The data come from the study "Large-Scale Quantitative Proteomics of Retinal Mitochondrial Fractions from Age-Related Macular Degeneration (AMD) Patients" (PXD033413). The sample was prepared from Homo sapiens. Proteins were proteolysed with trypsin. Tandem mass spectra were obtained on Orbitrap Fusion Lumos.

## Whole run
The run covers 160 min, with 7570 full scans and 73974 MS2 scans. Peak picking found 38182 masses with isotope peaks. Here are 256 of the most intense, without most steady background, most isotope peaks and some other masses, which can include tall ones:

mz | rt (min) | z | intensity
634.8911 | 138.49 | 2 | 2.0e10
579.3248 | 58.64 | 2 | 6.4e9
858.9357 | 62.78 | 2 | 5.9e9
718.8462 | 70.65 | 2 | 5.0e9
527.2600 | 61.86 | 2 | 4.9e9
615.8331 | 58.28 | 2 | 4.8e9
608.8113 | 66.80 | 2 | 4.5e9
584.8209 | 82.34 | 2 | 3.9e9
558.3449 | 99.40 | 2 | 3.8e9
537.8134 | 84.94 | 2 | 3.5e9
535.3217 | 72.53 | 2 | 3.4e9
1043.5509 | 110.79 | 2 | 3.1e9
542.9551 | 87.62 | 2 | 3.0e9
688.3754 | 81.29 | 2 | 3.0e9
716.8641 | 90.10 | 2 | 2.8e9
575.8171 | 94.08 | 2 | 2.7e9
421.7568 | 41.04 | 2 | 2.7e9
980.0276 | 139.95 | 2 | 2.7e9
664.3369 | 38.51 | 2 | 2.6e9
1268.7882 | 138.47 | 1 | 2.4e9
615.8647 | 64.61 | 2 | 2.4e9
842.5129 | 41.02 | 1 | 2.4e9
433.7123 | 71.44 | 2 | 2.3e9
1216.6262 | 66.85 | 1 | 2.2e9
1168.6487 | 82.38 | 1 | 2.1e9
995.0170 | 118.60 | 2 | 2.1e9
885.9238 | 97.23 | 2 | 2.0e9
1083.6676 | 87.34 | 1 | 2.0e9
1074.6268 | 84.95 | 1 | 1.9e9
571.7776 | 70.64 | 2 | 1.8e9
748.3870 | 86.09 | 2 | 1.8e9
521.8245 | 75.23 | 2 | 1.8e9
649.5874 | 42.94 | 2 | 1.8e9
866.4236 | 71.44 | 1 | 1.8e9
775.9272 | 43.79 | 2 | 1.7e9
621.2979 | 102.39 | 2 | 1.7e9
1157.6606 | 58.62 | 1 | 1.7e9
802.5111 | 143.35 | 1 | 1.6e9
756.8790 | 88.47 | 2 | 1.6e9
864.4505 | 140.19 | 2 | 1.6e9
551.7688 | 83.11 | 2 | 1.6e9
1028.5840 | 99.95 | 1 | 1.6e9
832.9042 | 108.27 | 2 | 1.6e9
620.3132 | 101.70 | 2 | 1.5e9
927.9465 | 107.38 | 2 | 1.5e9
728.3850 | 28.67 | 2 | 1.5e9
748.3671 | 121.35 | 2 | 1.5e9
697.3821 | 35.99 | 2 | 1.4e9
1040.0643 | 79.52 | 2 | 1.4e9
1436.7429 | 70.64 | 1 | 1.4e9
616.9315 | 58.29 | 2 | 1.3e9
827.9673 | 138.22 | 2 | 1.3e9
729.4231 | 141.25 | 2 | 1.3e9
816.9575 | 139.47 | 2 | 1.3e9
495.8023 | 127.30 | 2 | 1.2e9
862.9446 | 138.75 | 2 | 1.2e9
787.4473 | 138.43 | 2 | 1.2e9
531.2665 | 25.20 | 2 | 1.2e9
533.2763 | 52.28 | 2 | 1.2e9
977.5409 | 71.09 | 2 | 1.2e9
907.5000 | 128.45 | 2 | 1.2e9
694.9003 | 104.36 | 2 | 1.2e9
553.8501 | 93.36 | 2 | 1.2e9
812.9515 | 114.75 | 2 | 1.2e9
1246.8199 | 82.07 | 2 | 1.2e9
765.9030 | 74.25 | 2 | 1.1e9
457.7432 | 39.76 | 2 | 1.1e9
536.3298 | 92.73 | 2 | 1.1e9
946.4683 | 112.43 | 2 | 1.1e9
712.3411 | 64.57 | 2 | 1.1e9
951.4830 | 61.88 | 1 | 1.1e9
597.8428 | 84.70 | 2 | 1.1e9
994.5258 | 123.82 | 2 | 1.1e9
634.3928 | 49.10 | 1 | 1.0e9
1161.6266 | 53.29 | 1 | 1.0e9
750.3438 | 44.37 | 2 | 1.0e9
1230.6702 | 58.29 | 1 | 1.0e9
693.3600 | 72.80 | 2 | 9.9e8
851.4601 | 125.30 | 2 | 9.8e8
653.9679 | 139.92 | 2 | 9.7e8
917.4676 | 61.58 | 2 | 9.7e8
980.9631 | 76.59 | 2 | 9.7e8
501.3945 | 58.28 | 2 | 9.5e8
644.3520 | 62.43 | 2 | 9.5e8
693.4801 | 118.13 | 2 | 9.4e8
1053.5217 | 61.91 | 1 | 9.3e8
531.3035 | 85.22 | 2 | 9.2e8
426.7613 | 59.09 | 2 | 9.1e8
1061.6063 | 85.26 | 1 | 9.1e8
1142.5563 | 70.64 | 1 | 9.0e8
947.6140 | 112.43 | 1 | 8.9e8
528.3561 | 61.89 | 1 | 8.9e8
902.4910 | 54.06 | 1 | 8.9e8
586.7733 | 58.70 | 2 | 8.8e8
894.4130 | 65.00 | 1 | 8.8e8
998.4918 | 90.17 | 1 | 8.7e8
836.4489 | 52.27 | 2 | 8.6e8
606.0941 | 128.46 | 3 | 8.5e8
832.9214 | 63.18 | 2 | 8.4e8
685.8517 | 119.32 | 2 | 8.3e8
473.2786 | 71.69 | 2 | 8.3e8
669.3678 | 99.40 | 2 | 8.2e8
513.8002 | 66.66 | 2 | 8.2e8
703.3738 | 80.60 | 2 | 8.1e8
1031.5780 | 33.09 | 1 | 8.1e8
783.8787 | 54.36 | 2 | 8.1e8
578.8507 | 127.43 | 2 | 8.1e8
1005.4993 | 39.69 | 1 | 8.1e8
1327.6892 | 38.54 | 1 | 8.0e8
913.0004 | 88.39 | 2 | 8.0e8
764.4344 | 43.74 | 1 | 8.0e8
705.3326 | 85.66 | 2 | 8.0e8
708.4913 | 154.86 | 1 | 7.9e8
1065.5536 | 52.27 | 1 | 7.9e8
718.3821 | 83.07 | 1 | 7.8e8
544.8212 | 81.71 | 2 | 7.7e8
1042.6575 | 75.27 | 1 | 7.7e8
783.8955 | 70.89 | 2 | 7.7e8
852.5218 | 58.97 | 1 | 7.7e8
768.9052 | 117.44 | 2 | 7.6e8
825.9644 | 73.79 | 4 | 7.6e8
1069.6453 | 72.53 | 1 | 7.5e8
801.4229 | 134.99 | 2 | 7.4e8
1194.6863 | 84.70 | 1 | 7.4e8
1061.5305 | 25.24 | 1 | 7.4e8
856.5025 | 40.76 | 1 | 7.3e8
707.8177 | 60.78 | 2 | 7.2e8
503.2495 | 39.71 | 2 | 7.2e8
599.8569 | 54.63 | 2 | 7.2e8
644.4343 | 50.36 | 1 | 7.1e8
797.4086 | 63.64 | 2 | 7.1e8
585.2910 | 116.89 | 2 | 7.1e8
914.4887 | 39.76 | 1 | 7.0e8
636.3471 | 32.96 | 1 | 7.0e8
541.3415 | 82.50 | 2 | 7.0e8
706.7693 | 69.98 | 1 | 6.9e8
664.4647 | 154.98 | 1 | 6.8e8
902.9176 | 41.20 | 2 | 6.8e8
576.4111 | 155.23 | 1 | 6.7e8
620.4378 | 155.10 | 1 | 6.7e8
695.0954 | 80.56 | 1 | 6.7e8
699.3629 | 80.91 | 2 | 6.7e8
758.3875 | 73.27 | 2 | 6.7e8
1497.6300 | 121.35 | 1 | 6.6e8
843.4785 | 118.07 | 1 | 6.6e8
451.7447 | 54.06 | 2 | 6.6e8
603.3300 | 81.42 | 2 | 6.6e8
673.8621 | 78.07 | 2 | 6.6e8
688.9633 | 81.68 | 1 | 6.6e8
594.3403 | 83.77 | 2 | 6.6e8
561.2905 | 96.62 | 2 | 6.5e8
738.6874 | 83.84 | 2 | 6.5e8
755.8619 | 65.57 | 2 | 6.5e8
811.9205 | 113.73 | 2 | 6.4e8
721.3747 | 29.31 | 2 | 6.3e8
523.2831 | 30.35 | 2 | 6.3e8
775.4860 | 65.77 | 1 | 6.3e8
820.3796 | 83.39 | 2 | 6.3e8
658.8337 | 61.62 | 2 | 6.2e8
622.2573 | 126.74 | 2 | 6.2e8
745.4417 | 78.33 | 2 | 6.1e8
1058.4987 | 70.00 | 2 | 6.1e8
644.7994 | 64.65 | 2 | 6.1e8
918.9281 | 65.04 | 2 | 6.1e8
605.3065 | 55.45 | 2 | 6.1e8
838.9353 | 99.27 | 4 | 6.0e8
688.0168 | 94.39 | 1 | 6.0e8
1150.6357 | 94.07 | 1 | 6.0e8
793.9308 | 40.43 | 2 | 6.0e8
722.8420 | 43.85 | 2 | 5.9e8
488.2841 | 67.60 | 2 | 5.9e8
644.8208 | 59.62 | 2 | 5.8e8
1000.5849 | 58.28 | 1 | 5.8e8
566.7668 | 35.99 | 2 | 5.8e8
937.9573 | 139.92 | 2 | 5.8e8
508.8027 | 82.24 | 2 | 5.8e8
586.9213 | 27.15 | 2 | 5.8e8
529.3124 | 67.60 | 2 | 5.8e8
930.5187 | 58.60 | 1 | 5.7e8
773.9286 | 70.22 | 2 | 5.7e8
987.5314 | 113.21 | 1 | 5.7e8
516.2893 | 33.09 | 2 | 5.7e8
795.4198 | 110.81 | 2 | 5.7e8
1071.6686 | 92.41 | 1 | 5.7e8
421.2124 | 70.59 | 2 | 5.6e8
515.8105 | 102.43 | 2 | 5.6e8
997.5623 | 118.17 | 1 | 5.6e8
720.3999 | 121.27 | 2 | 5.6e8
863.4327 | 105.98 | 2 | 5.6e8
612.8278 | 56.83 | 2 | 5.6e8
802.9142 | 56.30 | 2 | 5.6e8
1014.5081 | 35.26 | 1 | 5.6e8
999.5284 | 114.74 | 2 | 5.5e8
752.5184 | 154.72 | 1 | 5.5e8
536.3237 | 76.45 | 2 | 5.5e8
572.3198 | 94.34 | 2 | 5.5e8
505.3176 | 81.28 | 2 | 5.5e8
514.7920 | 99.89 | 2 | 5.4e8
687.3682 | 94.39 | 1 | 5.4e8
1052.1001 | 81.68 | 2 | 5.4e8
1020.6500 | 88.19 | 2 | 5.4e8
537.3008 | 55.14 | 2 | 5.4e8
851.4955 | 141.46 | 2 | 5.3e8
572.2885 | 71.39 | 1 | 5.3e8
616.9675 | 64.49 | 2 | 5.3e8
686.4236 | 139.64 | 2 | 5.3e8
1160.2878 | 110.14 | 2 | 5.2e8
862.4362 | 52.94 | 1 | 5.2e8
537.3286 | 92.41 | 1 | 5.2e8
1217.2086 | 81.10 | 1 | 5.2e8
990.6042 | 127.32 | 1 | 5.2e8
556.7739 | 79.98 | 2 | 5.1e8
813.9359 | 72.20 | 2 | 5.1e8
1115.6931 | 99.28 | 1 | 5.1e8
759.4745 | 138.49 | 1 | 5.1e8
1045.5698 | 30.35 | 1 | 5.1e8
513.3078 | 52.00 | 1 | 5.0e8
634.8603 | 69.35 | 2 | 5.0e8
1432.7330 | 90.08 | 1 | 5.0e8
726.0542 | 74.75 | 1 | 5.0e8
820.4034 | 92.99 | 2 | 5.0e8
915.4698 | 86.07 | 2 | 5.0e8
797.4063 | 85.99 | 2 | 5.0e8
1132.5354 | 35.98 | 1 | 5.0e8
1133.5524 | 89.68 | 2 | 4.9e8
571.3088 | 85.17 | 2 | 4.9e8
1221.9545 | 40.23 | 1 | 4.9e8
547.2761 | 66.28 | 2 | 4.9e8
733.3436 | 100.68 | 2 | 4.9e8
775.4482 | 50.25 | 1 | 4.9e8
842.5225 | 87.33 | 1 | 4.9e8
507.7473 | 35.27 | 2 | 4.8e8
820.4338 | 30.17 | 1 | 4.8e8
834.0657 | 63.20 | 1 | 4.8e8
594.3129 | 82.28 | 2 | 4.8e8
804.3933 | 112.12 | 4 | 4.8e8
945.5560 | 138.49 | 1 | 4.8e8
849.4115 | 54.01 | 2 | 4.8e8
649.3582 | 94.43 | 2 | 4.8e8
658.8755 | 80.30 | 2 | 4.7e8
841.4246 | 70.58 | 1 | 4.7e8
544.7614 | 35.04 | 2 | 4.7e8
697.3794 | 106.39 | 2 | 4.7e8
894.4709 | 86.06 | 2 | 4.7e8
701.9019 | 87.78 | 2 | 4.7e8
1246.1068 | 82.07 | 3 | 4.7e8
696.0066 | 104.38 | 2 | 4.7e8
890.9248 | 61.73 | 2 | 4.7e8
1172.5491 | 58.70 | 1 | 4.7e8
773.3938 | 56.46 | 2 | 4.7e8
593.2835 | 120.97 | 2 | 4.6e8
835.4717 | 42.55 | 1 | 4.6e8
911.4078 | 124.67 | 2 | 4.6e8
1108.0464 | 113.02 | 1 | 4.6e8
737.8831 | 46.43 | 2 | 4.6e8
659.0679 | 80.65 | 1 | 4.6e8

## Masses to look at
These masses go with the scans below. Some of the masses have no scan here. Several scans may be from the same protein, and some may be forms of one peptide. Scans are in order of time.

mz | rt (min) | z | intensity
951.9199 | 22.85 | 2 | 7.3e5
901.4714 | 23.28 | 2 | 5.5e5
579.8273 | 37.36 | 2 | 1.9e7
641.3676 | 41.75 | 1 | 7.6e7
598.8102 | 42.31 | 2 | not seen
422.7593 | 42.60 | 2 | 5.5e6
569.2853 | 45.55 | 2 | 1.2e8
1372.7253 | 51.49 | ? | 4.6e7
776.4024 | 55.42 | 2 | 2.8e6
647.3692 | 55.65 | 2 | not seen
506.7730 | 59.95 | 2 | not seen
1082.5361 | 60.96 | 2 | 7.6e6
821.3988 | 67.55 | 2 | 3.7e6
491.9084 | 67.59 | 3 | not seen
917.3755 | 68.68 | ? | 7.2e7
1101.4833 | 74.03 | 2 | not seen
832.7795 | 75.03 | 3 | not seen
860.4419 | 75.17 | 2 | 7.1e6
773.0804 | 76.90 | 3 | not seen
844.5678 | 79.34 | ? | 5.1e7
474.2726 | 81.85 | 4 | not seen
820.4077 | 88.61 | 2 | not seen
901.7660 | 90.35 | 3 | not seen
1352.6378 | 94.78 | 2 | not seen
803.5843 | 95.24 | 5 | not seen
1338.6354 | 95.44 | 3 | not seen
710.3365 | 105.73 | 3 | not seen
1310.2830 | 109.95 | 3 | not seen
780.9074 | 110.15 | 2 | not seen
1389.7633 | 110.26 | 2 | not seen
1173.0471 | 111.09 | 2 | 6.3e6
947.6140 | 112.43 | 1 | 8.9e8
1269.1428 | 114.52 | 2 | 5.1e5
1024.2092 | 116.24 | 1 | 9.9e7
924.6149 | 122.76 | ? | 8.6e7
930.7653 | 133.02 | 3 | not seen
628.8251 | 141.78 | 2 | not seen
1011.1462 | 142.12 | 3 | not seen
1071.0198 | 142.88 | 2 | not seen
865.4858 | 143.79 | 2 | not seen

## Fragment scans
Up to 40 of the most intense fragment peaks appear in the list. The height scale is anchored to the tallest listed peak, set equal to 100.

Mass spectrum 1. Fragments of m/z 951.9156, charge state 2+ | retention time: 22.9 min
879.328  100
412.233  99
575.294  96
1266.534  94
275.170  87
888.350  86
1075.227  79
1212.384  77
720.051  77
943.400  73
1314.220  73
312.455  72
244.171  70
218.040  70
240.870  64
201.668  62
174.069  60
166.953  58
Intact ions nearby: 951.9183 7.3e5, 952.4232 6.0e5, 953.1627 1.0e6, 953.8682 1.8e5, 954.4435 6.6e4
Candidate: KTDYEC[Carbamidomethyl]TGSNATYHGAK
ID confidence: probable, 90%
Also possible: n/a
What each peak is:
275.170  y_3
412.233  y_4
575.294  y_5
1266.534  y_12
943.400  precursor-NH3^2+

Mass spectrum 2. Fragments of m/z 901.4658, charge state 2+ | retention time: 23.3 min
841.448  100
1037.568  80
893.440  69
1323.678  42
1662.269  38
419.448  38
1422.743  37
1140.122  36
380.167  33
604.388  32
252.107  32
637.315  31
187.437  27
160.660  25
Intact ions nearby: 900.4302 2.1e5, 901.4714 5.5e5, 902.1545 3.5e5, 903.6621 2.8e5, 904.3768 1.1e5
Candidate: HNQVSAQPVPQEPSRK
ID confidence: probable, 90%
Also possible: n/a
What each peak is:
841.448  y_7
1037.568  y_9
1323.678  y_12
1422.743  y_13
252.107  b_2
380.167  b_3
637.315  b_6

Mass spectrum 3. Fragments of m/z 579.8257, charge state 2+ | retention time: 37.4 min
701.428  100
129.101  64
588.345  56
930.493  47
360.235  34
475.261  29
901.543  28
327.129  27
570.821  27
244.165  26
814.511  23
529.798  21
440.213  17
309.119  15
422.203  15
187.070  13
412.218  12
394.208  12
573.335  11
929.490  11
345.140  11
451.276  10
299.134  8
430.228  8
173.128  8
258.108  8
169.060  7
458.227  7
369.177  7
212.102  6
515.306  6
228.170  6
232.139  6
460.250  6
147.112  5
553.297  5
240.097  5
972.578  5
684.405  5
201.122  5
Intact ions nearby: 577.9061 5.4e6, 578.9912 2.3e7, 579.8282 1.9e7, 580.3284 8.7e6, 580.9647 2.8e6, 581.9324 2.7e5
Candidate: EGASILLDGRK
ID confidence: secure, 99%
Also possible: n/a
What each peak is:
147.112  y_1
360.235  y_3
475.261  y_4
588.345  y_5
701.428  y_6
814.511  y_7
901.543  y_8
451.276  y_8^2+
972.578  y_9
515.306  y_10^2+
187.070  b_2
258.108  b_3
345.140  b_4
458.227  b_5
129.101  y_1-H2O
169.060  b_2-H2O
240.097  b_3-H2O
327.129  b_4-H2O
440.213  b_5-H2O
553.297  b_6-H2O
430.228  a_5
570.821  precursor-H2O^2+
173.128  internal-SI-CO
201.122  internal-SI

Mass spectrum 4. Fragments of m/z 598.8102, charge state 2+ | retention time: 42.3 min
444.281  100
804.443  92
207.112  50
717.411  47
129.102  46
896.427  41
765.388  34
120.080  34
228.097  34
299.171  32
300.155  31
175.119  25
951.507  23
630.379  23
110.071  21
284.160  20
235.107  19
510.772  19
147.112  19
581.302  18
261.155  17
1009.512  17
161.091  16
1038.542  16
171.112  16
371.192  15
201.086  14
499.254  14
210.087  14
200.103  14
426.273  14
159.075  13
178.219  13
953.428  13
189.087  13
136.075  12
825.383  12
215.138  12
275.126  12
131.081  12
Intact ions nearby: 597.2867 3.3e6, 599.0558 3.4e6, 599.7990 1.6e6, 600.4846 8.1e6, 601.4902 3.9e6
Candidate: ASSFSSSVPTVK
ID confidence: secure, 99%
Also possible: n/a
What each peak is:
147.112  y_1
444.281  y_4
630.379  y_6
717.411  y_7
804.443  y_8
951.507  y_9
1038.542  y_10
159.075  b_2
129.102  y_1-H2O
426.273  y_4-H2O
510.772  y_10-H2O^2+
228.097  b_3-H2O
131.081  a_2
207.112  internal-SF-CO
235.107  internal-SF
284.160  internal-SVP
371.192  internal-SSVP
120.080  immonium F

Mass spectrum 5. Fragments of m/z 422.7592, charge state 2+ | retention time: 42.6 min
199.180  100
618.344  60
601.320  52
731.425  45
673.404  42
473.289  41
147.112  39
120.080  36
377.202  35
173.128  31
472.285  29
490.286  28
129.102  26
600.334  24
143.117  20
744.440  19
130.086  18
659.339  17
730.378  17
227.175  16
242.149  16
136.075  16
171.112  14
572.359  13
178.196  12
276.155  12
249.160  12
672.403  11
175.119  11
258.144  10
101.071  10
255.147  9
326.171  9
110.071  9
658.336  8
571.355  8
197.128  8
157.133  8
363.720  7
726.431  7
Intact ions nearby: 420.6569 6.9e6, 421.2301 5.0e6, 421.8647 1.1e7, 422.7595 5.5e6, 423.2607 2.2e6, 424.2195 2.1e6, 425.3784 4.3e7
Candidate: LLQLTEK
ID confidence: secure, 98%
Also possible: n/a
What each peak is:
147.112  y_1
276.155  y_2
377.202  y_3
490.286  y_4
618.344  y_5
731.425  y_6
227.175  b_2
129.102  y_1-H2O
130.086  y_1-NH3
258.144  y_2-H2O
600.334  y_5-H2O
601.320  y_5-NH3
199.180  a_2
242.149  internal-LQ
101.071  immonium Q

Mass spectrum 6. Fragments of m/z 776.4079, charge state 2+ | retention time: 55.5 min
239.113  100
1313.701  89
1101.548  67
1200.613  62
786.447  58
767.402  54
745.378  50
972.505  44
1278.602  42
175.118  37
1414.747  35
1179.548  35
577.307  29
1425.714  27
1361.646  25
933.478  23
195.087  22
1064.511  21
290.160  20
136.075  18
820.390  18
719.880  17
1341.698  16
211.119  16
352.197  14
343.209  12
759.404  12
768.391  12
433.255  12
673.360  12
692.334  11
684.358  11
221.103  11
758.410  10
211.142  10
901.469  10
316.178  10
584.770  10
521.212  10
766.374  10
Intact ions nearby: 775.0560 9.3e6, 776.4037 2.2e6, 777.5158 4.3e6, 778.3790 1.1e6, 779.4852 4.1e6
Candidate: HTLVEADIGIQAER
ID confidence: secure, 99%
Also possible: n/a
What each peak is:
175.118  y_1
673.360  y_6
786.447  y_7
901.469  y_8
972.505  y_9
1101.548  y_10
1200.613  y_11
1313.701  y_12
1414.747  y_13
239.113  b_2
352.197  b_3
766.374  b_7
221.103  b_2-H2O
433.255  b_4-H2O
211.119  a_2
767.402  precursor-H2O^2+

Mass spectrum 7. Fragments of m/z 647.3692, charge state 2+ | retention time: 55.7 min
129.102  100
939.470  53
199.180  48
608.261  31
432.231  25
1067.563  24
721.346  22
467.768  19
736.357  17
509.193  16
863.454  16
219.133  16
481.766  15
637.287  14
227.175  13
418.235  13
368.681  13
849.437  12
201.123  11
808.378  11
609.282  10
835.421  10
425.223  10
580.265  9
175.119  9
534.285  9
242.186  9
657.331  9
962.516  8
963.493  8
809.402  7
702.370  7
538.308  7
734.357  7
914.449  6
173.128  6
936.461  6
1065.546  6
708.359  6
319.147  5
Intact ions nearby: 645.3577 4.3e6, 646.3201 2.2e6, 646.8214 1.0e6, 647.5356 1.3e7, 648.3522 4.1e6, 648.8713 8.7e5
Candidate: IIKPC[Carbamidomethyl]NHVLSL
ID confidence: secure, 99%
Also possible: n/a
What each peak is:
219.133  y_2
939.470  y_8
1067.563  y_9
534.285  y_9^2+
227.175  b_2
863.454  b_7
432.231  b_7^2+
962.516  b_8
481.766  b_8^2+
538.308  b_9^2+
201.123  y_2-H2O
199.180  a_2
509.193  internal-PC[Carbamidomethyl]NH
608.261  internal-PC[Carbamidomethyl]NHV
721.346  internal-PC[Carbamidomethyl]NHVL

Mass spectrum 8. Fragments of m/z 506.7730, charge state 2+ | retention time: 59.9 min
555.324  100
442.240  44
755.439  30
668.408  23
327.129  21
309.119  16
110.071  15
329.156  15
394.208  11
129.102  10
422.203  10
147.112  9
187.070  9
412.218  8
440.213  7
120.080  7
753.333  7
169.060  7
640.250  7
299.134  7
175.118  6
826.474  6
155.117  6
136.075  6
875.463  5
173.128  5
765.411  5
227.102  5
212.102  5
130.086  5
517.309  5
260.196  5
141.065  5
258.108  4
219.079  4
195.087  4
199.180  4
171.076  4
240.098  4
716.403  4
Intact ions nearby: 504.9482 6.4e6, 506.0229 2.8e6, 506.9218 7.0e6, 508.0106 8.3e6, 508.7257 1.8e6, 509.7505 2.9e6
Against scan 3, the neutral mass is about 146.11 Da lighter. The peaks in common include that scan's b_2 and b_3. Shifted by that mass: that scan's y_4 to 329.156 (y_3 here), y_5 to 442.240 (y_4 here), y_6 to 555.324 (y_5 here), y_7 to 668.408 (y_6 here), y_8 to 755.439 (y_7 here).
Candidate: EGASILLD[Dehydrated]GR
ID confidence: probable, 85%
Also possible: none of these, outside chance, 15%
What each peak is:
175.118  y_1
329.156  y_3
442.240  y_4
555.324  y_5
668.408  y_6
755.439  y_7
826.474  y_8
187.070  b_2
258.108  b_3
169.060  b_2-H2O
240.098  b_3-H2O
327.129  b_4-H2O
440.213  b_5-H2O

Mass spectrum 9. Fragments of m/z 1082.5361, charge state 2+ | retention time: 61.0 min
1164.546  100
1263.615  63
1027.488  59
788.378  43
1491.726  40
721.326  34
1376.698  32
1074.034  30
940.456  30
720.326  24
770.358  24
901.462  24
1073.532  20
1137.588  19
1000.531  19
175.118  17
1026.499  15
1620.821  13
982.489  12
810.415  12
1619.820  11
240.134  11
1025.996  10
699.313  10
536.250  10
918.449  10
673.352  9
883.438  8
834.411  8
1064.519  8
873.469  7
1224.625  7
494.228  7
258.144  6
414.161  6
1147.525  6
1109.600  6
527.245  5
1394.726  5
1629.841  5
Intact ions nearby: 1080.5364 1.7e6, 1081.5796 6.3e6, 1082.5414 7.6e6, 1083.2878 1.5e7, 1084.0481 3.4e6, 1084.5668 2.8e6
Candidate: ISGASEKDIVHSGLAYTMER
ID confidence: secure, 99%
Also possible: n/a
What each peak is:
175.118  y_1
536.250  y_4
699.313  y_5
883.438  y_7
940.456  y_8
1027.488  y_9
1164.546  y_10
1263.615  y_11
1376.698  y_12
1491.726  y_13
1619.820  y_14
810.415  y_14^2+
918.449  y_16^2+
982.489  y_18^2+
1025.996  y_19^2+
258.144  b_3
673.352  b_7
788.378  b_8
901.462  b_9
1000.531  b_10
1137.588  b_11
1224.625  b_12
1394.726  b_14
1147.525  y_10-NH3
240.134  b_3-H2O
527.245  b_6-H2O
873.469  a_9
1109.600  a_11
1073.532  precursor-H2O^2+
1074.034  precursor-NH3^2+
1026.499  y_19^2+ isotope
1620.821  y_14 isotope

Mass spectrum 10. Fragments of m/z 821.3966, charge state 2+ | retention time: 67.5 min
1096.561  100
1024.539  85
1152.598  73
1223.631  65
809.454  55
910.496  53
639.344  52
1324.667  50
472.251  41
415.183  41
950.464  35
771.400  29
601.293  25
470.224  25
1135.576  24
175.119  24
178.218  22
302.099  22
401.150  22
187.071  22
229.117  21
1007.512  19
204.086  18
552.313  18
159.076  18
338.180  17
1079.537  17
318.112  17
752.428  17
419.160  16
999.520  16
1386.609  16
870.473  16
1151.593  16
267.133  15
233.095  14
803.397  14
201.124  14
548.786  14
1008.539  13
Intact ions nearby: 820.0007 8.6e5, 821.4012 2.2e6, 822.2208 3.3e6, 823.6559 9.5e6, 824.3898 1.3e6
Candidate: DAMTAQNTGISTLYR
ID confidence: secure, 99%
Also possible: n/a
What each peak is:
175.119  y_1
338.180  y_2
552.313  y_4
639.344  y_5
752.428  y_6
809.454  y_7
910.496  y_8
1024.539  y_9
1152.598  y_10
1223.631  y_11
187.071  b_2
318.112  b_3
419.160  b_4
1007.512  y_9-NH3
1135.576  y_10-NH3
401.150  b_4-H2O
159.076  a_2
201.124  internal-IS
233.095  internal-MT

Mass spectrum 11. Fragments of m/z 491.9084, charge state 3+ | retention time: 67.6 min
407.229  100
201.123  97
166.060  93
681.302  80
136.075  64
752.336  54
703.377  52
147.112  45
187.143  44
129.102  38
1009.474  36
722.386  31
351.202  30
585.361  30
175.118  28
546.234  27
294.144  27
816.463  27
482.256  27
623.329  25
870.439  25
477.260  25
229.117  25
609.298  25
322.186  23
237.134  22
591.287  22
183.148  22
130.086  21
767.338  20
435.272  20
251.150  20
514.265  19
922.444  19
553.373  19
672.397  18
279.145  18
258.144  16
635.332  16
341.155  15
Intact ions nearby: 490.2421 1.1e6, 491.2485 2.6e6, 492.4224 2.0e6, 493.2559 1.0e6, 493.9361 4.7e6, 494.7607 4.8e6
Candidate: DIVHSGLAYT[Dehydrated]MER
ID confidence: uncertain, 60%
Also possible: DIVHSGLAYTME[Dehydrated]R, outside chance, 25%
What each peak is (best match):
175.118  y_1
681.302  y_5
341.155  y_5^2+
752.336  y_6
922.444  y_8
1009.474  y_9
229.117  b_2
609.298  b_6
722.386  b_7
591.287  b_6-H2O
201.123  a_2
258.144  internal-SGL
136.075  immonium Y

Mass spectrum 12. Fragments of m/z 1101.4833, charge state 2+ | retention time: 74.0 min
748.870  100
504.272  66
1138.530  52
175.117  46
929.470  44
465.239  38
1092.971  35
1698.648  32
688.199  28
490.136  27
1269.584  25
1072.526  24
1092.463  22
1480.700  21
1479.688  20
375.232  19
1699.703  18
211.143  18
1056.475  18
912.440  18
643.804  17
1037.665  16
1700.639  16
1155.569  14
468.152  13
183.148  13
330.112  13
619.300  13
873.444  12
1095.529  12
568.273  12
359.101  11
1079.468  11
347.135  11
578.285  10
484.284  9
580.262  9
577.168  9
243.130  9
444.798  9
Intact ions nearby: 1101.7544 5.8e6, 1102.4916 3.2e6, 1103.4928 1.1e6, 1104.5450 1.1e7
Candidate: C[Pyro-carbamidomethyl]SVC[Carbamidomethyl]SEPIMPEPGRDETVR
ID confidence: favoured, 70%
Also possible: none of these, outside chance, 30%
What each peak is:
175.117  y_1
375.232  y_3
504.272  y_4
619.300  y_5
929.470  y_8
1155.569  y_10
578.285  y_10^2+
643.804  y_11^2+
748.870  y_13^2+
330.112  b_3
490.136  b_4
577.168  b_5
912.440  y_8-NH3
1138.530  y_10-NH3
1269.584  y_11-NH3
688.199  b_6-H2O
1092.463  precursor-H2O^2+
1092.971  precursor-NH3^2+
183.148  internal-PI-CO
211.143  internal-PI
347.135  internal-SVC[Carbamidomethyl]
568.273  internal-PIMPE

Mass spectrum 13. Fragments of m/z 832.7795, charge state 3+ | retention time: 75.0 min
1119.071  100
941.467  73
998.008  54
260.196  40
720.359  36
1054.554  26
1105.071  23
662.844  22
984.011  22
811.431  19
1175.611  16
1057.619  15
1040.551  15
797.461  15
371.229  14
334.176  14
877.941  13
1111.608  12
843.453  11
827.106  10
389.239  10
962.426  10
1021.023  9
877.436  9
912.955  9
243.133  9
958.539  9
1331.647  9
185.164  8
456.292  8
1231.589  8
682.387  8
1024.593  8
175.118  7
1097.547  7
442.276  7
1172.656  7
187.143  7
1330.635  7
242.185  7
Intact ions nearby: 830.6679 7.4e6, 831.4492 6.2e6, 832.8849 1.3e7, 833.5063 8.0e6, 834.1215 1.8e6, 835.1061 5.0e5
Candidate: IVSRPEELREDDVGTGAGLLEIK
ID confidence: secure, 99%
Also possible: n/a
What each peak is:
260.196  y_2
389.239  y_3
1057.619  y_11
1172.656  y_12
843.453  y_16^2+
1021.023  y_19^2+
456.292  b_4
682.387  b_6
811.431  b_7
662.844  b_11^2+
720.359  b_12^2+
877.436  b_16^2+
912.955  b_17^2+
941.467  b_18^2+
998.008  b_19^2+
1054.554  b_20^2+
1119.071  b_21^2+
1175.611  b_22^2+
242.185  y_2-H2O
371.229  y_3-H2O
185.164  a_2
827.106  precursor-NH3^3+
243.133  internal-EL
877.941  b_16^2+ isotope

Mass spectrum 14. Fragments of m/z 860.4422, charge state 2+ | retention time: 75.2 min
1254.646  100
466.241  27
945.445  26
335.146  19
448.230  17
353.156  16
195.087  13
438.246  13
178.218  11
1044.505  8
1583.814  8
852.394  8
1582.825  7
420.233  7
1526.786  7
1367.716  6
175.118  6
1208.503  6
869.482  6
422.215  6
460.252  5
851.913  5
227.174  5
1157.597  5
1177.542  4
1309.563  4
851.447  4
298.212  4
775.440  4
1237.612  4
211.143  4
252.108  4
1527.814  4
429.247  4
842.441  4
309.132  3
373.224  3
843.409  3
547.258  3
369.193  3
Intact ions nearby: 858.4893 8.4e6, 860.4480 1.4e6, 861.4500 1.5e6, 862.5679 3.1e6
Candidate: HGGTIPIVPTAEFQD[Dehydrated]R
ID confidence: favoured, 80%
Also possible: none of these, outside chance, 20%
What each peak is:
175.118  y_1
547.258  y_4
945.445  y_8
1044.505  y_9
1157.597  y_10
1254.646  y_11
1367.716  y_12
1582.825  y_15
195.087  b_2
252.108  b_3
353.156  b_4
466.241  b_5
775.440  b_8
1237.612  y_11-NH3
335.146  b_4-H2O
448.230  b_5-H2O
438.246  a_5
851.447  precursor-H2O^2+
211.143  internal-IP

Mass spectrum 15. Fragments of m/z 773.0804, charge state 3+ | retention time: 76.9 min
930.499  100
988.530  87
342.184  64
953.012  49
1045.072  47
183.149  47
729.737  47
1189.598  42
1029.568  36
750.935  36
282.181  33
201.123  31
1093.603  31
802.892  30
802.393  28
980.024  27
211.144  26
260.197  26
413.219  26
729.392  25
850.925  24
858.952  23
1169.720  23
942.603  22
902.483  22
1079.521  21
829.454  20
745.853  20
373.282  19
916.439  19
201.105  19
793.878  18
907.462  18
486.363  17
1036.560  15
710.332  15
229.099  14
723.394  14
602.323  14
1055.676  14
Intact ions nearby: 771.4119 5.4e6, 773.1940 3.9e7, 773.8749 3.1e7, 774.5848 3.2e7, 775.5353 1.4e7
Candidate: MPLATSTDHGHNLQTVQLLIK
ID confidence: secure, 99%
Also possible: n/a
What each peak is:
260.197  y_2
373.282  y_3
486.363  y_4
942.603  y_8
1055.676  y_9
1169.720  y_10
750.935  y_13^2+
902.483  y_16^2+
953.012  y_17^2+
988.530  y_18^2+
1045.072  y_19^2+
1093.603  y_20^2+
229.099  b_2
342.184  b_3
413.219  b_4
916.439  b_17^2+
980.024  y_18-NH3^2+
1036.560  y_19-NH3^2+
793.878  b_15-H2O^2+
201.105  a_2
183.149  internal-PL-CO
201.123  internal-TV
211.144  internal-PL
282.181  internal-PLA
Likely co-fragmented peptide: DLEC[Carbamidomethyl]VTNLQEVAR [z=2] - y_5 602.323, y_7 829.454, y_8 930.499, y_9 1029.568, y_10 1189.598

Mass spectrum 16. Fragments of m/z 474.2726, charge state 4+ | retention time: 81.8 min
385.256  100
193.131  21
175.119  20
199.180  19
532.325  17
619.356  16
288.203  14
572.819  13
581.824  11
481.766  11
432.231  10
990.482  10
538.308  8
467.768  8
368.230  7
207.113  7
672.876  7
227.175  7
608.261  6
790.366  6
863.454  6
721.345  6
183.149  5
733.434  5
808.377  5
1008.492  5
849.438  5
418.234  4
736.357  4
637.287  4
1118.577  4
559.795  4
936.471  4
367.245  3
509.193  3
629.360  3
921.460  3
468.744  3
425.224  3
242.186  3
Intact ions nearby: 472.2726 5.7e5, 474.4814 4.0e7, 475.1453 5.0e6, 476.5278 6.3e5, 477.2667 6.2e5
Against scan 7, this peptide measures about 600.34 Da heavier. Recurring here: scan 7's b_2, b_7, b_7^2+, b_8^2+ and b_9^2+.
Candidate: IIKPC[Carbamidomethyl]NHVLSLSFPIR
ID confidence: secure, 99%
Also possible: n/a
What each peak is:
175.119  y_1
288.203  y_2
385.256  y_3
193.131  y_3^2+
532.325  y_4
619.356  y_5
227.175  b_2
863.454  b_7
432.231  b_7^2+
481.766  b_8^2+
538.308  b_9^2+
581.824  b_10^2+
367.245  y_3-H2O
368.230  y_3-NH3
572.819  b_10-H2O^2+
629.360  b_11-H2O^2+
672.876  b_12-H2O^2+
199.180  a_2
242.186  internal-IK
509.193  internal-PC[Carbamidomethyl]NH
608.261  internal-PC[Carbamidomethyl]NHV
721.345  internal-PC[Carbamidomethyl]NHVL

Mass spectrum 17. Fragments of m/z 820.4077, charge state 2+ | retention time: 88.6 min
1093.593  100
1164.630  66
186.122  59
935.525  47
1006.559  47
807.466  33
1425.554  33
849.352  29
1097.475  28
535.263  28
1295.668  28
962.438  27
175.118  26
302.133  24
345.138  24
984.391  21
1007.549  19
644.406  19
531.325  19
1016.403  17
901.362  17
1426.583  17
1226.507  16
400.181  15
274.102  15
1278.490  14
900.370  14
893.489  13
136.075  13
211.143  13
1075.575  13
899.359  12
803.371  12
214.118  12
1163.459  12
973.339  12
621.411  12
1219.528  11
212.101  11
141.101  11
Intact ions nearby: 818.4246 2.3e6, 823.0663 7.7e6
Candidate: ASGEMASAQYITAALR
ID confidence: secure, 99%
Also possible: n/a
What each peak is:
175.118  y_1
531.325  y_5
644.406  y_6
807.466  y_7
935.525  y_8
1006.559  y_9
1093.593  y_10
1164.630  y_11
1295.668  y_12
345.138  b_4
1075.575  y_10-H2O
274.102  internal-SGE
136.075  immonium Y

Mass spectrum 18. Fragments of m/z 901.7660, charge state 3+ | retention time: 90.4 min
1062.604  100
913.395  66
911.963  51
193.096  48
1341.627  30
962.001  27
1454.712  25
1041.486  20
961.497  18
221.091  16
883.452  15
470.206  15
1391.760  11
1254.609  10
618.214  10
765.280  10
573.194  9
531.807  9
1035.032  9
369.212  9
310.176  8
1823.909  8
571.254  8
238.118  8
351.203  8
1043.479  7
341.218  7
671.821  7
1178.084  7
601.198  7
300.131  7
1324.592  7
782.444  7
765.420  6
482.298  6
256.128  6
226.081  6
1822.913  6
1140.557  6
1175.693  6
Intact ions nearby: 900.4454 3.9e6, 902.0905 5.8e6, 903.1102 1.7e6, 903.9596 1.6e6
Candidate: GYENGNFVGPTIISNVKPNMTC[Carbamidomethyl]YK
ID confidence: secure, 99%
Also possible: n/a
What each peak is:
310.176  y_2
470.206  y_3
571.254  y_4
913.395  y_7
1041.486  y_8
1140.557  y_9
1341.627  y_11
1454.712  y_12
883.452  y_15^2+
1822.913  y_16
911.963  y_16^2+
961.497  y_17^2+
1035.032  y_18^2+
221.091  b_2
1324.592  y_11-NH3
618.214  b_6-NH3
765.280  b_7-NH3
193.096  a_2
238.118  internal-GPT-H2O
256.128  internal-GPT
369.212  internal-GPTI
962.001  y_17^2+ isotope
1823.909  y_16 isotope
Likely co-fragmented peptide: GNQLDTLPPLQGPGQLR [z=2] - b_3 300.131, y_10 1062.604, y_11 1175.693, y_13 1391.760

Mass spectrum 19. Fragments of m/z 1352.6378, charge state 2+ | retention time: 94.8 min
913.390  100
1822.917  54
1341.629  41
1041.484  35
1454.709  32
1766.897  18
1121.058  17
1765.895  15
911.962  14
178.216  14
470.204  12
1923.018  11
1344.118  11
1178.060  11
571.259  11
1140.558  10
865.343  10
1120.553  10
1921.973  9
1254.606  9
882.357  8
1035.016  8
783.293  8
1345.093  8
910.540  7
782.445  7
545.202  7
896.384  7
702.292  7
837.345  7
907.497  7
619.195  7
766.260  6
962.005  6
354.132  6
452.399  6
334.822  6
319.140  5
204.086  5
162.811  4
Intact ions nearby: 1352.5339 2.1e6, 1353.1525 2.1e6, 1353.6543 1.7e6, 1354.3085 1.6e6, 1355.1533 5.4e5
Relative to scan 18, the neutral mass is about 0.98 Da heavier. Recurring here: scan 18's y_7, y_8, y_9, y_11, y_12, y_16, y_16^2+ and y_18^2+.
Candidate: GYEN[Deamidated]GNFVGPTIISNVKPNMTC[Carbamidomethyl]YK
ID confidence: favoured, 70%
Also possible: GYENGN[Deamidated]FVGPTIISNVKPNMTC[Carbamidomethyl]YK, outside chance, 20%
What each peak is (best match):
470.204  y_3
571.259  y_4
702.292  y_5
913.390  y_7
1041.484  y_8
1140.558  y_9
1254.606  y_10
1341.629  y_11
1454.709  y_12
1765.895  y_15
1822.917  y_16
911.962  y_16^2+
1921.973  y_17
1035.016  y_18^2+
1120.553  y_20^2+
1178.060  y_21^2+
783.293  b_7
882.357  b_8
619.195  b_6-NH3
766.260  b_7-NH3
865.343  b_8-NH3
1344.118  precursor-NH3^2+
319.140  internal-GNF
1121.058  y_20^2+ isotope
1766.897  y_15 isotope

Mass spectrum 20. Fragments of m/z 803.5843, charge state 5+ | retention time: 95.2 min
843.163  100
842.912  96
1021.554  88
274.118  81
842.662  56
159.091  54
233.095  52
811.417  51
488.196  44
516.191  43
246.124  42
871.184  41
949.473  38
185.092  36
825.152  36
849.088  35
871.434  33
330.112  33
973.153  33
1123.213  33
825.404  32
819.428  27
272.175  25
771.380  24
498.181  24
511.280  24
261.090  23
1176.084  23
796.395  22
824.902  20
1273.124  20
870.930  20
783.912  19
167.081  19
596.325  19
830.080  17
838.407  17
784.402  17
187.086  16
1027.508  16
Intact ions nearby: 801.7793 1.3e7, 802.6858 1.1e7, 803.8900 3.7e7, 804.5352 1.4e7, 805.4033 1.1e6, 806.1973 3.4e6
Candidate: EMSWIADTYASTIGHYDINAHAC[Carbamidomethyl]VTGKPISQGGIHGR
ID confidence: probable, 90%
Also possible: n/a
What each peak is:
596.325  y_6
811.417  y_8
1021.554  y_10
511.280  y_10^2+
783.912  y_15^2+
819.428  y_16^2+
1176.084  y_22^2+
830.080  y_23^3+
1273.124  y_24^2+
849.088  y_24^3+
949.473  y_27^3+
973.153  y_28^3+
1027.508  y_29^3+
1123.213  y_32^3+
261.090  b_2
330.112  b_3-H2O
516.191  b_4-H2O
233.095  a_2
246.124  internal-SW-CO
274.118  internal-SW
159.091  immonium W

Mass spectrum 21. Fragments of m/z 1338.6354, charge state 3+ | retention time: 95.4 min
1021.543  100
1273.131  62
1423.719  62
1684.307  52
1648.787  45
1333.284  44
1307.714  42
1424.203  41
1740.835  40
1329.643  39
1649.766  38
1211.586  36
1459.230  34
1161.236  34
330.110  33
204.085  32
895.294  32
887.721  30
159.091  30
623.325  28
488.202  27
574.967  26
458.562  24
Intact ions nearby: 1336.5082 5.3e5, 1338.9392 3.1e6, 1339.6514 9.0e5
Candidate: EMSWIADTYASTIGHYDINAHAC[Carbamidomethyl]VTGKPISQGGIHGR
ID confidence: uncertain, 60%
Also possible: none of these, uncertain, 40%
What each peak is:
1021.543  y_10
1307.714  y_13
1273.131  y_24^2+
1423.719  y_27^2+
1459.230  y_28^2+
1648.787  y_31^2+
1684.307  y_32^2+
1740.835  y_33^2+
330.110  b_3-H2O
159.091  immonium W

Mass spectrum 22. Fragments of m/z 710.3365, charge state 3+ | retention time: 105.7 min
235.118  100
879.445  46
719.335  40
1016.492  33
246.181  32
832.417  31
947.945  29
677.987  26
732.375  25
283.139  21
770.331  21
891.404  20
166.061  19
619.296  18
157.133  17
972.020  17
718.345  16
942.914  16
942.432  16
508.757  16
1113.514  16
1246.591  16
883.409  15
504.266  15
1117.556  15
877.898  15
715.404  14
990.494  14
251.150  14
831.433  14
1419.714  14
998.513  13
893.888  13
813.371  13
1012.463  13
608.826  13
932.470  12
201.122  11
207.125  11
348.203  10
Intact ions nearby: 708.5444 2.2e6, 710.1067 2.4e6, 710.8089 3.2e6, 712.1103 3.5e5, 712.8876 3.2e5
Candidate: PHLC[Carbamidomethyl]DFLETHFLDEEVK
ID confidence: secure, 99%
Also possible: n/a
What each peak is:
246.181  y_2
504.266  y_4
619.296  y_5
732.375  y_6
879.445  y_7
1016.492  y_8
508.757  y_8^2+
1117.556  y_9
1246.591  y_10
891.404  y_14^2+
947.945  y_15^2+
677.987  y_16^3+
235.118  b_2
348.203  b_3
770.331  b_6
883.409  b_7
1012.463  b_8
1113.514  b_9
813.371  b_13^2+
877.898  b_14^2+
942.432  b_15^2+
207.125  a_2
251.150  internal-HL

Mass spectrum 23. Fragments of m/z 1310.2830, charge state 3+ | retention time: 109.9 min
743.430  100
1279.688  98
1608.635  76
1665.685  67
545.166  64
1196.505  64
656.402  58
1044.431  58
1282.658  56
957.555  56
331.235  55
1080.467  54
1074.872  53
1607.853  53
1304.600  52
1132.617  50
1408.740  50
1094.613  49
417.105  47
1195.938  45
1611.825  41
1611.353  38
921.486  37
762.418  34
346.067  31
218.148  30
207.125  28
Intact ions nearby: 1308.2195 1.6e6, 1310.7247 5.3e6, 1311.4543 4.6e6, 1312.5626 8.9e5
Candidate: C[Pyro-carbamidomethyl]SDAAGYPHATHDLEGPPLDAYSIQGQHTISPLDLAK
ID confidence: uncertain, 40%
Also possible: none of these, uncertain, 60%
What each peak is:
218.148  y_2
331.235  y_3
656.402  y_6
743.430  y_7
957.555  y_9
1094.613  y_10
1279.688  y_12
1607.853  y_15
921.486  y_17^2+
1132.617  y_21^2+
346.067  b_3
417.105  b_4
545.166  b_6
1608.635  b_15
1665.685  b_16
1044.431  b_20^2+
1304.600  precursor-NH3^3+

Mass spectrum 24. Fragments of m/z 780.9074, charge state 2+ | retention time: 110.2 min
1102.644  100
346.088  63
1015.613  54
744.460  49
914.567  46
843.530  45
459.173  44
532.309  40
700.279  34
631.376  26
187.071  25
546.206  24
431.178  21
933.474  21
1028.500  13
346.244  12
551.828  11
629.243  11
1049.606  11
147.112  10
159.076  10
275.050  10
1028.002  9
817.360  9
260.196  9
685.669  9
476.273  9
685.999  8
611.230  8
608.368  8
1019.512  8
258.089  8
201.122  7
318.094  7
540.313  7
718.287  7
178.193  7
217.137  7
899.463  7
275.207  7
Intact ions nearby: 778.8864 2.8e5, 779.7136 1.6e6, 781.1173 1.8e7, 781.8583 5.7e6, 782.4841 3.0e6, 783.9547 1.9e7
Candidate: C[Pyro-carbamidomethyl]MALSTAVLVGEAKK
ID confidence: favoured, 75%
Also possible: none of these, outside chance, 25%
What each peak is:
147.112  y_1
275.207  y_2
346.244  y_3
532.309  y_5
631.376  y_6
744.460  y_7
843.530  y_8
914.567  y_9
1015.613  y_10
1102.644  y_11
551.828  y_11^2+
608.368  y_12^2+
275.050  b_2
346.088  b_3
459.173  b_4
546.206  b_5
718.287  b_7
817.360  b_8
629.243  b_6-H2O
700.279  b_7-H2O
318.094  a_3
431.178  a_4
159.076  internal-GE-CO
187.071  internal-GE
201.122  internal-LS

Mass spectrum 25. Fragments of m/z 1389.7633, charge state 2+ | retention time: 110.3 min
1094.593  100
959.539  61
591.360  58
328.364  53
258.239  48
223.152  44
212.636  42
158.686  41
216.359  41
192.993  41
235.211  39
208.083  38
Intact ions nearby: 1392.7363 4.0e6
Candidate: LHQLVPPQTDVLLHIDVAAAQTGVSR
ID confidence: uncertain, 60%
Also possible: none of these, uncertain, 40%
What each peak is:
959.539  y_10
1094.593  y_21^2+
591.360  b_5
223.152  a_2

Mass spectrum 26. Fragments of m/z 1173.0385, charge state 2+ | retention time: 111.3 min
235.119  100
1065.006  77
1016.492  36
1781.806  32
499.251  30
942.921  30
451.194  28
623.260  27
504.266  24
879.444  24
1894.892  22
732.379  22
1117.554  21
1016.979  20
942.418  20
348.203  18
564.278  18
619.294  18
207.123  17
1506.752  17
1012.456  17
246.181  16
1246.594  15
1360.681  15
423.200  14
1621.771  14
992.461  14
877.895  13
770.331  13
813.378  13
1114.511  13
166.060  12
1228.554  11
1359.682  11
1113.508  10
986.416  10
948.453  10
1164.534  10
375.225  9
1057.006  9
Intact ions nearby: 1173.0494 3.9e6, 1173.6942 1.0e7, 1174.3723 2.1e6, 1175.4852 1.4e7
Against scan 22, this peptide measures about 216.07 Da heavier. The peaks in common include that scan's y_2, y_4, y_5, y_6, y_7, y_9 and y_10. Shifted by that mass: that scan's b_2 to 451.194 (b_4 here), b_3 to 564.278 (b_5 here).
Candidate: TDPHLC[Carbamidomethyl]DFLETHFLDEEVK
ID confidence: secure, 99%
Also possible: n/a
What each peak is:
246.181  y_2
375.225  y_3
504.266  y_4
619.294  y_5
732.379  y_6
879.444  y_7
1117.554  y_9
1246.594  y_10
1359.682  y_11
1506.752  y_12
1621.771  y_13
1781.806  y_14
1894.892  y_15
1065.006  y_17^2+
451.194  b_4
564.278  b_5
1113.508  y_18-H2O^2+
423.200  a_4
1164.534  precursor-NH3^2+
207.123  internal-PH-CO
235.119  internal-PH
348.203  internal-PHL
623.260  internal-PHLC[Carbamidomethyl]D
770.331  internal-PHLC[Carbamidomethyl]DF
1360.681  y_11 isotope

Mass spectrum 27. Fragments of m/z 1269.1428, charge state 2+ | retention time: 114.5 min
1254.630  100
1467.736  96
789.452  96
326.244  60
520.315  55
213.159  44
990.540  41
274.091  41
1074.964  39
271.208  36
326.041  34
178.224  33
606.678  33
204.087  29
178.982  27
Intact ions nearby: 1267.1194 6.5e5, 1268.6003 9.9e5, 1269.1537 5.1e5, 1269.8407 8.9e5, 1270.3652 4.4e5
Candidate: LVLWTAEEQGGVGAFQYYQLHK
ID confidence: uncertain, 60%
Also possible: none of these, uncertain, 40%
What each peak is:
1254.630  y_10
1467.736  y_13
213.159  b_2
326.244  b_3

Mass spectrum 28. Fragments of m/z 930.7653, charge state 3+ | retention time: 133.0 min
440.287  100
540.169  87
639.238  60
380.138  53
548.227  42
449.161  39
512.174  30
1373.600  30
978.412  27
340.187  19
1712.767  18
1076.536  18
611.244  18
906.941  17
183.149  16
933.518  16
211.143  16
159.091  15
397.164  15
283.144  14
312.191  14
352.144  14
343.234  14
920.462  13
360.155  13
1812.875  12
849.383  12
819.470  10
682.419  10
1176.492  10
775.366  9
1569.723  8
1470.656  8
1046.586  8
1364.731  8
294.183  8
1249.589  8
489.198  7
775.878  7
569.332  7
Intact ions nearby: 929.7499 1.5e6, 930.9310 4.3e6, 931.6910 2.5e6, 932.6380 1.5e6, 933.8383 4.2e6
Candidate: C[Pyro-carbamidomethyl]VHC[Carbamidomethyl]VPLEPFDEDYLNHLEPPVK
ID confidence: favoured, 70%
Also possible: none of these, outside chance, 30%
What each peak is:
343.234  y_3
440.287  y_4
569.332  y_5
682.419  y_6
819.470  y_7
933.518  y_8
1046.586  y_9
1812.875  y_15
906.941  y_15^2+
1076.536  y_18^2+
380.138  b_3
540.169  b_4
639.238  b_5
849.383  b_7
978.412  b_8
775.878  y_13-H2O^2+
352.144  a_3
512.174  a_4
611.244  a_5
183.149  internal-PL-CO
211.143  internal-PL
294.183  internal-PPV
340.187  internal-PLE
360.155  internal-PFD
397.164  internal-VHC[Carbamidomethyl]
489.198  internal-EPFD

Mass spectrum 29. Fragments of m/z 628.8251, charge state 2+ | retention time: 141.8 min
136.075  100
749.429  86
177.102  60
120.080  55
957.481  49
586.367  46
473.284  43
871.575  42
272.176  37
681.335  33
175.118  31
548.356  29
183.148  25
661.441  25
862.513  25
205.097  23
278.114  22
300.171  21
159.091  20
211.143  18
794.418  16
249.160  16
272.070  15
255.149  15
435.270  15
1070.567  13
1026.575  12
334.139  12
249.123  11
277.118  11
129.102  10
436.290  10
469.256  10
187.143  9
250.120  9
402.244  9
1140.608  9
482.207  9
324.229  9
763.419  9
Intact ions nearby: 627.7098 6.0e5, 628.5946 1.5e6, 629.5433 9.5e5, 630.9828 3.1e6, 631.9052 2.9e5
Candidate: WLYLPDFFR
ID confidence: secure, 99%
Also possible: n/a
What each peak is:
175.118  y_1
469.256  y_3
681.335  y_5
794.418  y_6
957.481  y_7
1070.567  y_8
300.171  b_2
272.176  a_2
120.080  immonium F
136.075  immonium Y
159.091  immonium W
Likely co-fragmented peptide: GFEFVYNYLYLANLR [z=3] - b_2 205.097, b_3 334.139, y_3 402.244, y_4 473.284, y_5 586.367, y_6 749.429, y_7 862.513

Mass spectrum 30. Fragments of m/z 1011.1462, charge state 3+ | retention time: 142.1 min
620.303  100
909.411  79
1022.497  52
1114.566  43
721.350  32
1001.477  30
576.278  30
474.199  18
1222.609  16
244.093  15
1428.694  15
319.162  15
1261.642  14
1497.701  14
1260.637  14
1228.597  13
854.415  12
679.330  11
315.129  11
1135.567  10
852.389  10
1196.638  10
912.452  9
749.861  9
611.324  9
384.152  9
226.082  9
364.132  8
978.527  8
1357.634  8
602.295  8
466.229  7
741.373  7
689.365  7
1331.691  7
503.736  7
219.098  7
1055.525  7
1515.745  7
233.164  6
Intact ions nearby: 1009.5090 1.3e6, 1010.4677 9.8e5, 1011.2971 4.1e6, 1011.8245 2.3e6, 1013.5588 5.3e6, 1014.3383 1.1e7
Candidate: GVFHGIENFINEASYMSILGMTPGFGDK
ID confidence: secure, 99%
Also possible: n/a
What each peak is:
319.162  y_3
466.229  y_4
620.303  y_6
721.350  y_7
852.389  y_8
909.411  y_9
1022.497  y_10
1135.567  y_11
1222.609  y_12
611.324  b_6
854.415  b_8
1001.477  b_9
1114.566  b_10
1228.597  b_11
1357.634  b_12
679.330  b_12^2+
1428.694  b_13
602.295  y_6-H2O
1497.701  b_14-H2O
226.082  internal-EN-H2O
244.093  internal-EN
315.129  internal-NEA
474.199  internal-PGFGD

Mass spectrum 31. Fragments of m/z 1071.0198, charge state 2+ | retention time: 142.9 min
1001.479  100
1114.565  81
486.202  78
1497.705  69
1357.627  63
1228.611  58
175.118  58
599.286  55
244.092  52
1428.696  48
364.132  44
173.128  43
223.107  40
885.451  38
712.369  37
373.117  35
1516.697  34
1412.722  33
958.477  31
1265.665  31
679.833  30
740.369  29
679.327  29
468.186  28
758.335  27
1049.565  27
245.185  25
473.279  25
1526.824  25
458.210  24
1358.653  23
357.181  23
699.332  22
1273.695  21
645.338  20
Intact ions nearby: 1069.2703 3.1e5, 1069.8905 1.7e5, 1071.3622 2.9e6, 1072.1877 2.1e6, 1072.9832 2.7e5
Against scan 30, the neutral mass is about 890.39 Da lighter. The peaks in common include that scan's b_9, b_10, b_11, b_12^2+ and b_13.
Candidate: GVFHGIENFINEASYMSIL
ID confidence: probable, 90%
Also possible: n/a
What each peak is:
245.185  y_2
740.369  b_7
1001.479  b_9
1114.565  b_10
1228.611  b_11
679.327  b_12^2+
1428.696  b_13
1497.705  b_14-H2O
679.833  b_12^2+ isotope

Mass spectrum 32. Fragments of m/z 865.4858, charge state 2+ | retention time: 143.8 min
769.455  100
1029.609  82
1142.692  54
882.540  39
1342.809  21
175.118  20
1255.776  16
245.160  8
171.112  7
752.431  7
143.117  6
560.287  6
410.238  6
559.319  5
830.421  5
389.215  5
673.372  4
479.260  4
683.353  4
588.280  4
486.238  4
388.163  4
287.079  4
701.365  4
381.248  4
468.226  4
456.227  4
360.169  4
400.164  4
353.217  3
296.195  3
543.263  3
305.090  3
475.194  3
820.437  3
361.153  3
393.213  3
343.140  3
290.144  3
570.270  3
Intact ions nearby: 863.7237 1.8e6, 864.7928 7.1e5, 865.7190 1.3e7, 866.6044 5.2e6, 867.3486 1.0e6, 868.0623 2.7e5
Candidate: GLGC[Carbamidomethyl]SLLFIPLGLVDR
ID confidence: secure, 99%
Also possible: n/a
What each peak is:
175.118  y_1
290.144  y_2
389.215  y_3
559.319  y_5
769.455  y_7
882.540  y_8
1029.609  y_9
1142.692  y_10
1255.776  y_11
1342.809  y_12
171.112  b_2
388.163  b_4
475.194  b_5
588.280  b_6
701.365  b_7
752.431  y_7-NH3
570.270  b_6-H2O
683.353  b_7-H2O
830.421  b_8-H2O
143.117  a_2
360.169  a_4
560.287  a_6
673.372  a_7
287.079  internal-GC[Carbamidomethyl]S-H2O
305.090  internal-GC[Carbamidomethyl]S
343.140  internal-C[Carbamidomethyl]SL-H2O
361.153  internal-C[Carbamidomethyl]SL
381.248  internal-IPLG

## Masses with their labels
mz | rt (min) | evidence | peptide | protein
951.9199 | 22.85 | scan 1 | KTDYEC[Carbamidomethyl]TGSNATYHGAK | CTNND2
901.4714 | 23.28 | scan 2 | HNQVSAQPVPQEPSRK | CTNND2
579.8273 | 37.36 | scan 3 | EGASILLDGRK | ALDH6A1
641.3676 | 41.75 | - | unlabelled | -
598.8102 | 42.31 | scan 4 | ASSFSSSVPTVK | ALDH6A1
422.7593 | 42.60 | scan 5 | LLQLTEK | SPTBN1 (or a close relative)
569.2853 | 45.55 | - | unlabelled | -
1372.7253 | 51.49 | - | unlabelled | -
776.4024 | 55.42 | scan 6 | HTLVEADIGIQAER | SPTBN1
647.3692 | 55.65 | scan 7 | IIKPC[Carbamidomethyl]NHVLSL | GLUD1 (or a close relative)
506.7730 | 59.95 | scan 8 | EGASILLD[Dehydrated]GR | ALDH6A1
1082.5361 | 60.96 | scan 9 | ISGASEKDIVHSGLAYTMER | GLUD1
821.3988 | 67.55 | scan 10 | DAMTAQNTGISTLYR | CTNND2
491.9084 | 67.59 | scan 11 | DIVHSGLAYT[Dehydrated]MER (site uncertain) | GLUD1
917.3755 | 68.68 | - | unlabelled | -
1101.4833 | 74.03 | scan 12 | C[Pyro-carbamidomethyl]SVC[Carbamidomethyl]SEPIMPEPGRDETVR (uncertain) | ZYX, if the peptide is right
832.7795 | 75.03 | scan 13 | IVSRPEELREDDVGTGAGLLEIK | CCT3
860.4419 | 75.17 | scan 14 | HGGTIPIVPTAEFQD[Dehydrated]R (uncertain) | GLUD1, if the peptide is right
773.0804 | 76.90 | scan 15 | MPLATSTDHGHNLQTVQLLIK | SPTBN1
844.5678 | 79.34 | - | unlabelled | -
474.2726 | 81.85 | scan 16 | IIKPC[Carbamidomethyl]NHVLSLSFPIR | GLUD1 (or a close relative)
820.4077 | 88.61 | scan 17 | ASGEMASAQYITAALR | USP14
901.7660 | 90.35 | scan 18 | GYENGNFVGPTIISNVKPNMTC[Carbamidomethyl]YK | ALDH6A1
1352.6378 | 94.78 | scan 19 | GYEN[Deamidated]GNFVGPTIISNVKPNMTC[Carbamidomethyl]YK (site uncertain) | ALDH6A1
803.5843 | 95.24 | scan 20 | EMSWIADTYASTIGHYDINAHAC[Carbamidomethyl]VTGKPISQGGIHGR | GLUD1 (or a close relative)
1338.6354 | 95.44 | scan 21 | EMSWIADTYASTIGHYDINAHAC[Carbamidomethyl]VTGKPISQGGIHGR (uncertain) | GLUD1 (or a close relative), if the peptide is right
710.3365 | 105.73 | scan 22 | PHLC[Carbamidomethyl]DFLETHFLDEEVK | FTL
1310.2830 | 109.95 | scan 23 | C[Pyro-carbamidomethyl]SDAAGYPHATHDLEGPPLDAYSIQGQHTISPLDLAK (only a guess) | PCBP1, if the peptide is right
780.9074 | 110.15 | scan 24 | C[Pyro-carbamidomethyl]MALSTAVLVGEAKK (uncertain) | ALDH6A1, if the peptide is right
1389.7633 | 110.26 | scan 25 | LHQLVPPQTDVLLHIDVAAAQTGVSR (uncertain) | ALG12, if the peptide is right
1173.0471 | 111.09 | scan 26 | TDPHLC[Carbamidomethyl]DFLETHFLDEEVK | FTL
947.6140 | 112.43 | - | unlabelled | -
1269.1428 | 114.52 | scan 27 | LVLWTAEEQGGVGAFQYYQLHK (uncertain) | CPQ, if the peptide is right
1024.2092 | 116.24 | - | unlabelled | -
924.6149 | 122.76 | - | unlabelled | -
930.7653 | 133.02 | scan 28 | C[Pyro-carbamidomethyl]VHC[Carbamidomethyl]VPLEPFDEDYLNHLEPPVK (uncertain) | NPLOC4, if the peptide is right
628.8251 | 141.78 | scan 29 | WLYLPDFFR | PIEZO1
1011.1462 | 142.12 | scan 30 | GVFHGIENFINEASYMSILGMTPGFGDK | GLUD1
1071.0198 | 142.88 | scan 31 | GVFHGIENFINEASYMSIL | GLUD1 (or a close relative)
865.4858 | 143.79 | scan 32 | GLGC[Carbamidomethyl]SLLFIPLGLVDR | ALG12

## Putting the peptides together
- Scans 1, 2 and 10: 3 peptides of Catenin delta-2 (CTNND2, Q9UQB3). These scans cover residues 1087-1103, 1111-1125 and 1137-1152 of its 1225 residues.
- Scans 3, 4, 8, 18 and 19: 4 peptides of Methylmalonate-semialdehyde/malonate-semialdehyde dehydrogenase [acylating], mitochondrial (ALDH6A1, Q02252). These scans cover residues 30-41, 377-387 and 392-415 of its 535 residues. Scan 24 may belong here too.
- Scans 5, 6 and 15: 3 peptides of Spectrin beta chain, non-erythrocytic 1 (SPTBN1, Q01082). These scans cover residues 570-583, 1505-1525 and 1992-1998 of its 2364 residues. 1 of the peptides could also come from a close relative.
- Scans 7, 9, 11, 16, 20, 30 and 31: 7 peptides of Glutamate dehydrogenase 1, mitochondrial (GLUD1, P00367). These scans cover residues 108-123, 232-268, 275-302 and 497-516 of its 558 residues. 4 of the peptides could also come from a close relative. Scans 14 and 21 may belong here too.
- Scans 22 and 26: 2 peptides of Ferritin light chain (FTL, P02792). These scans cover residues 122-140 of its 175 residues.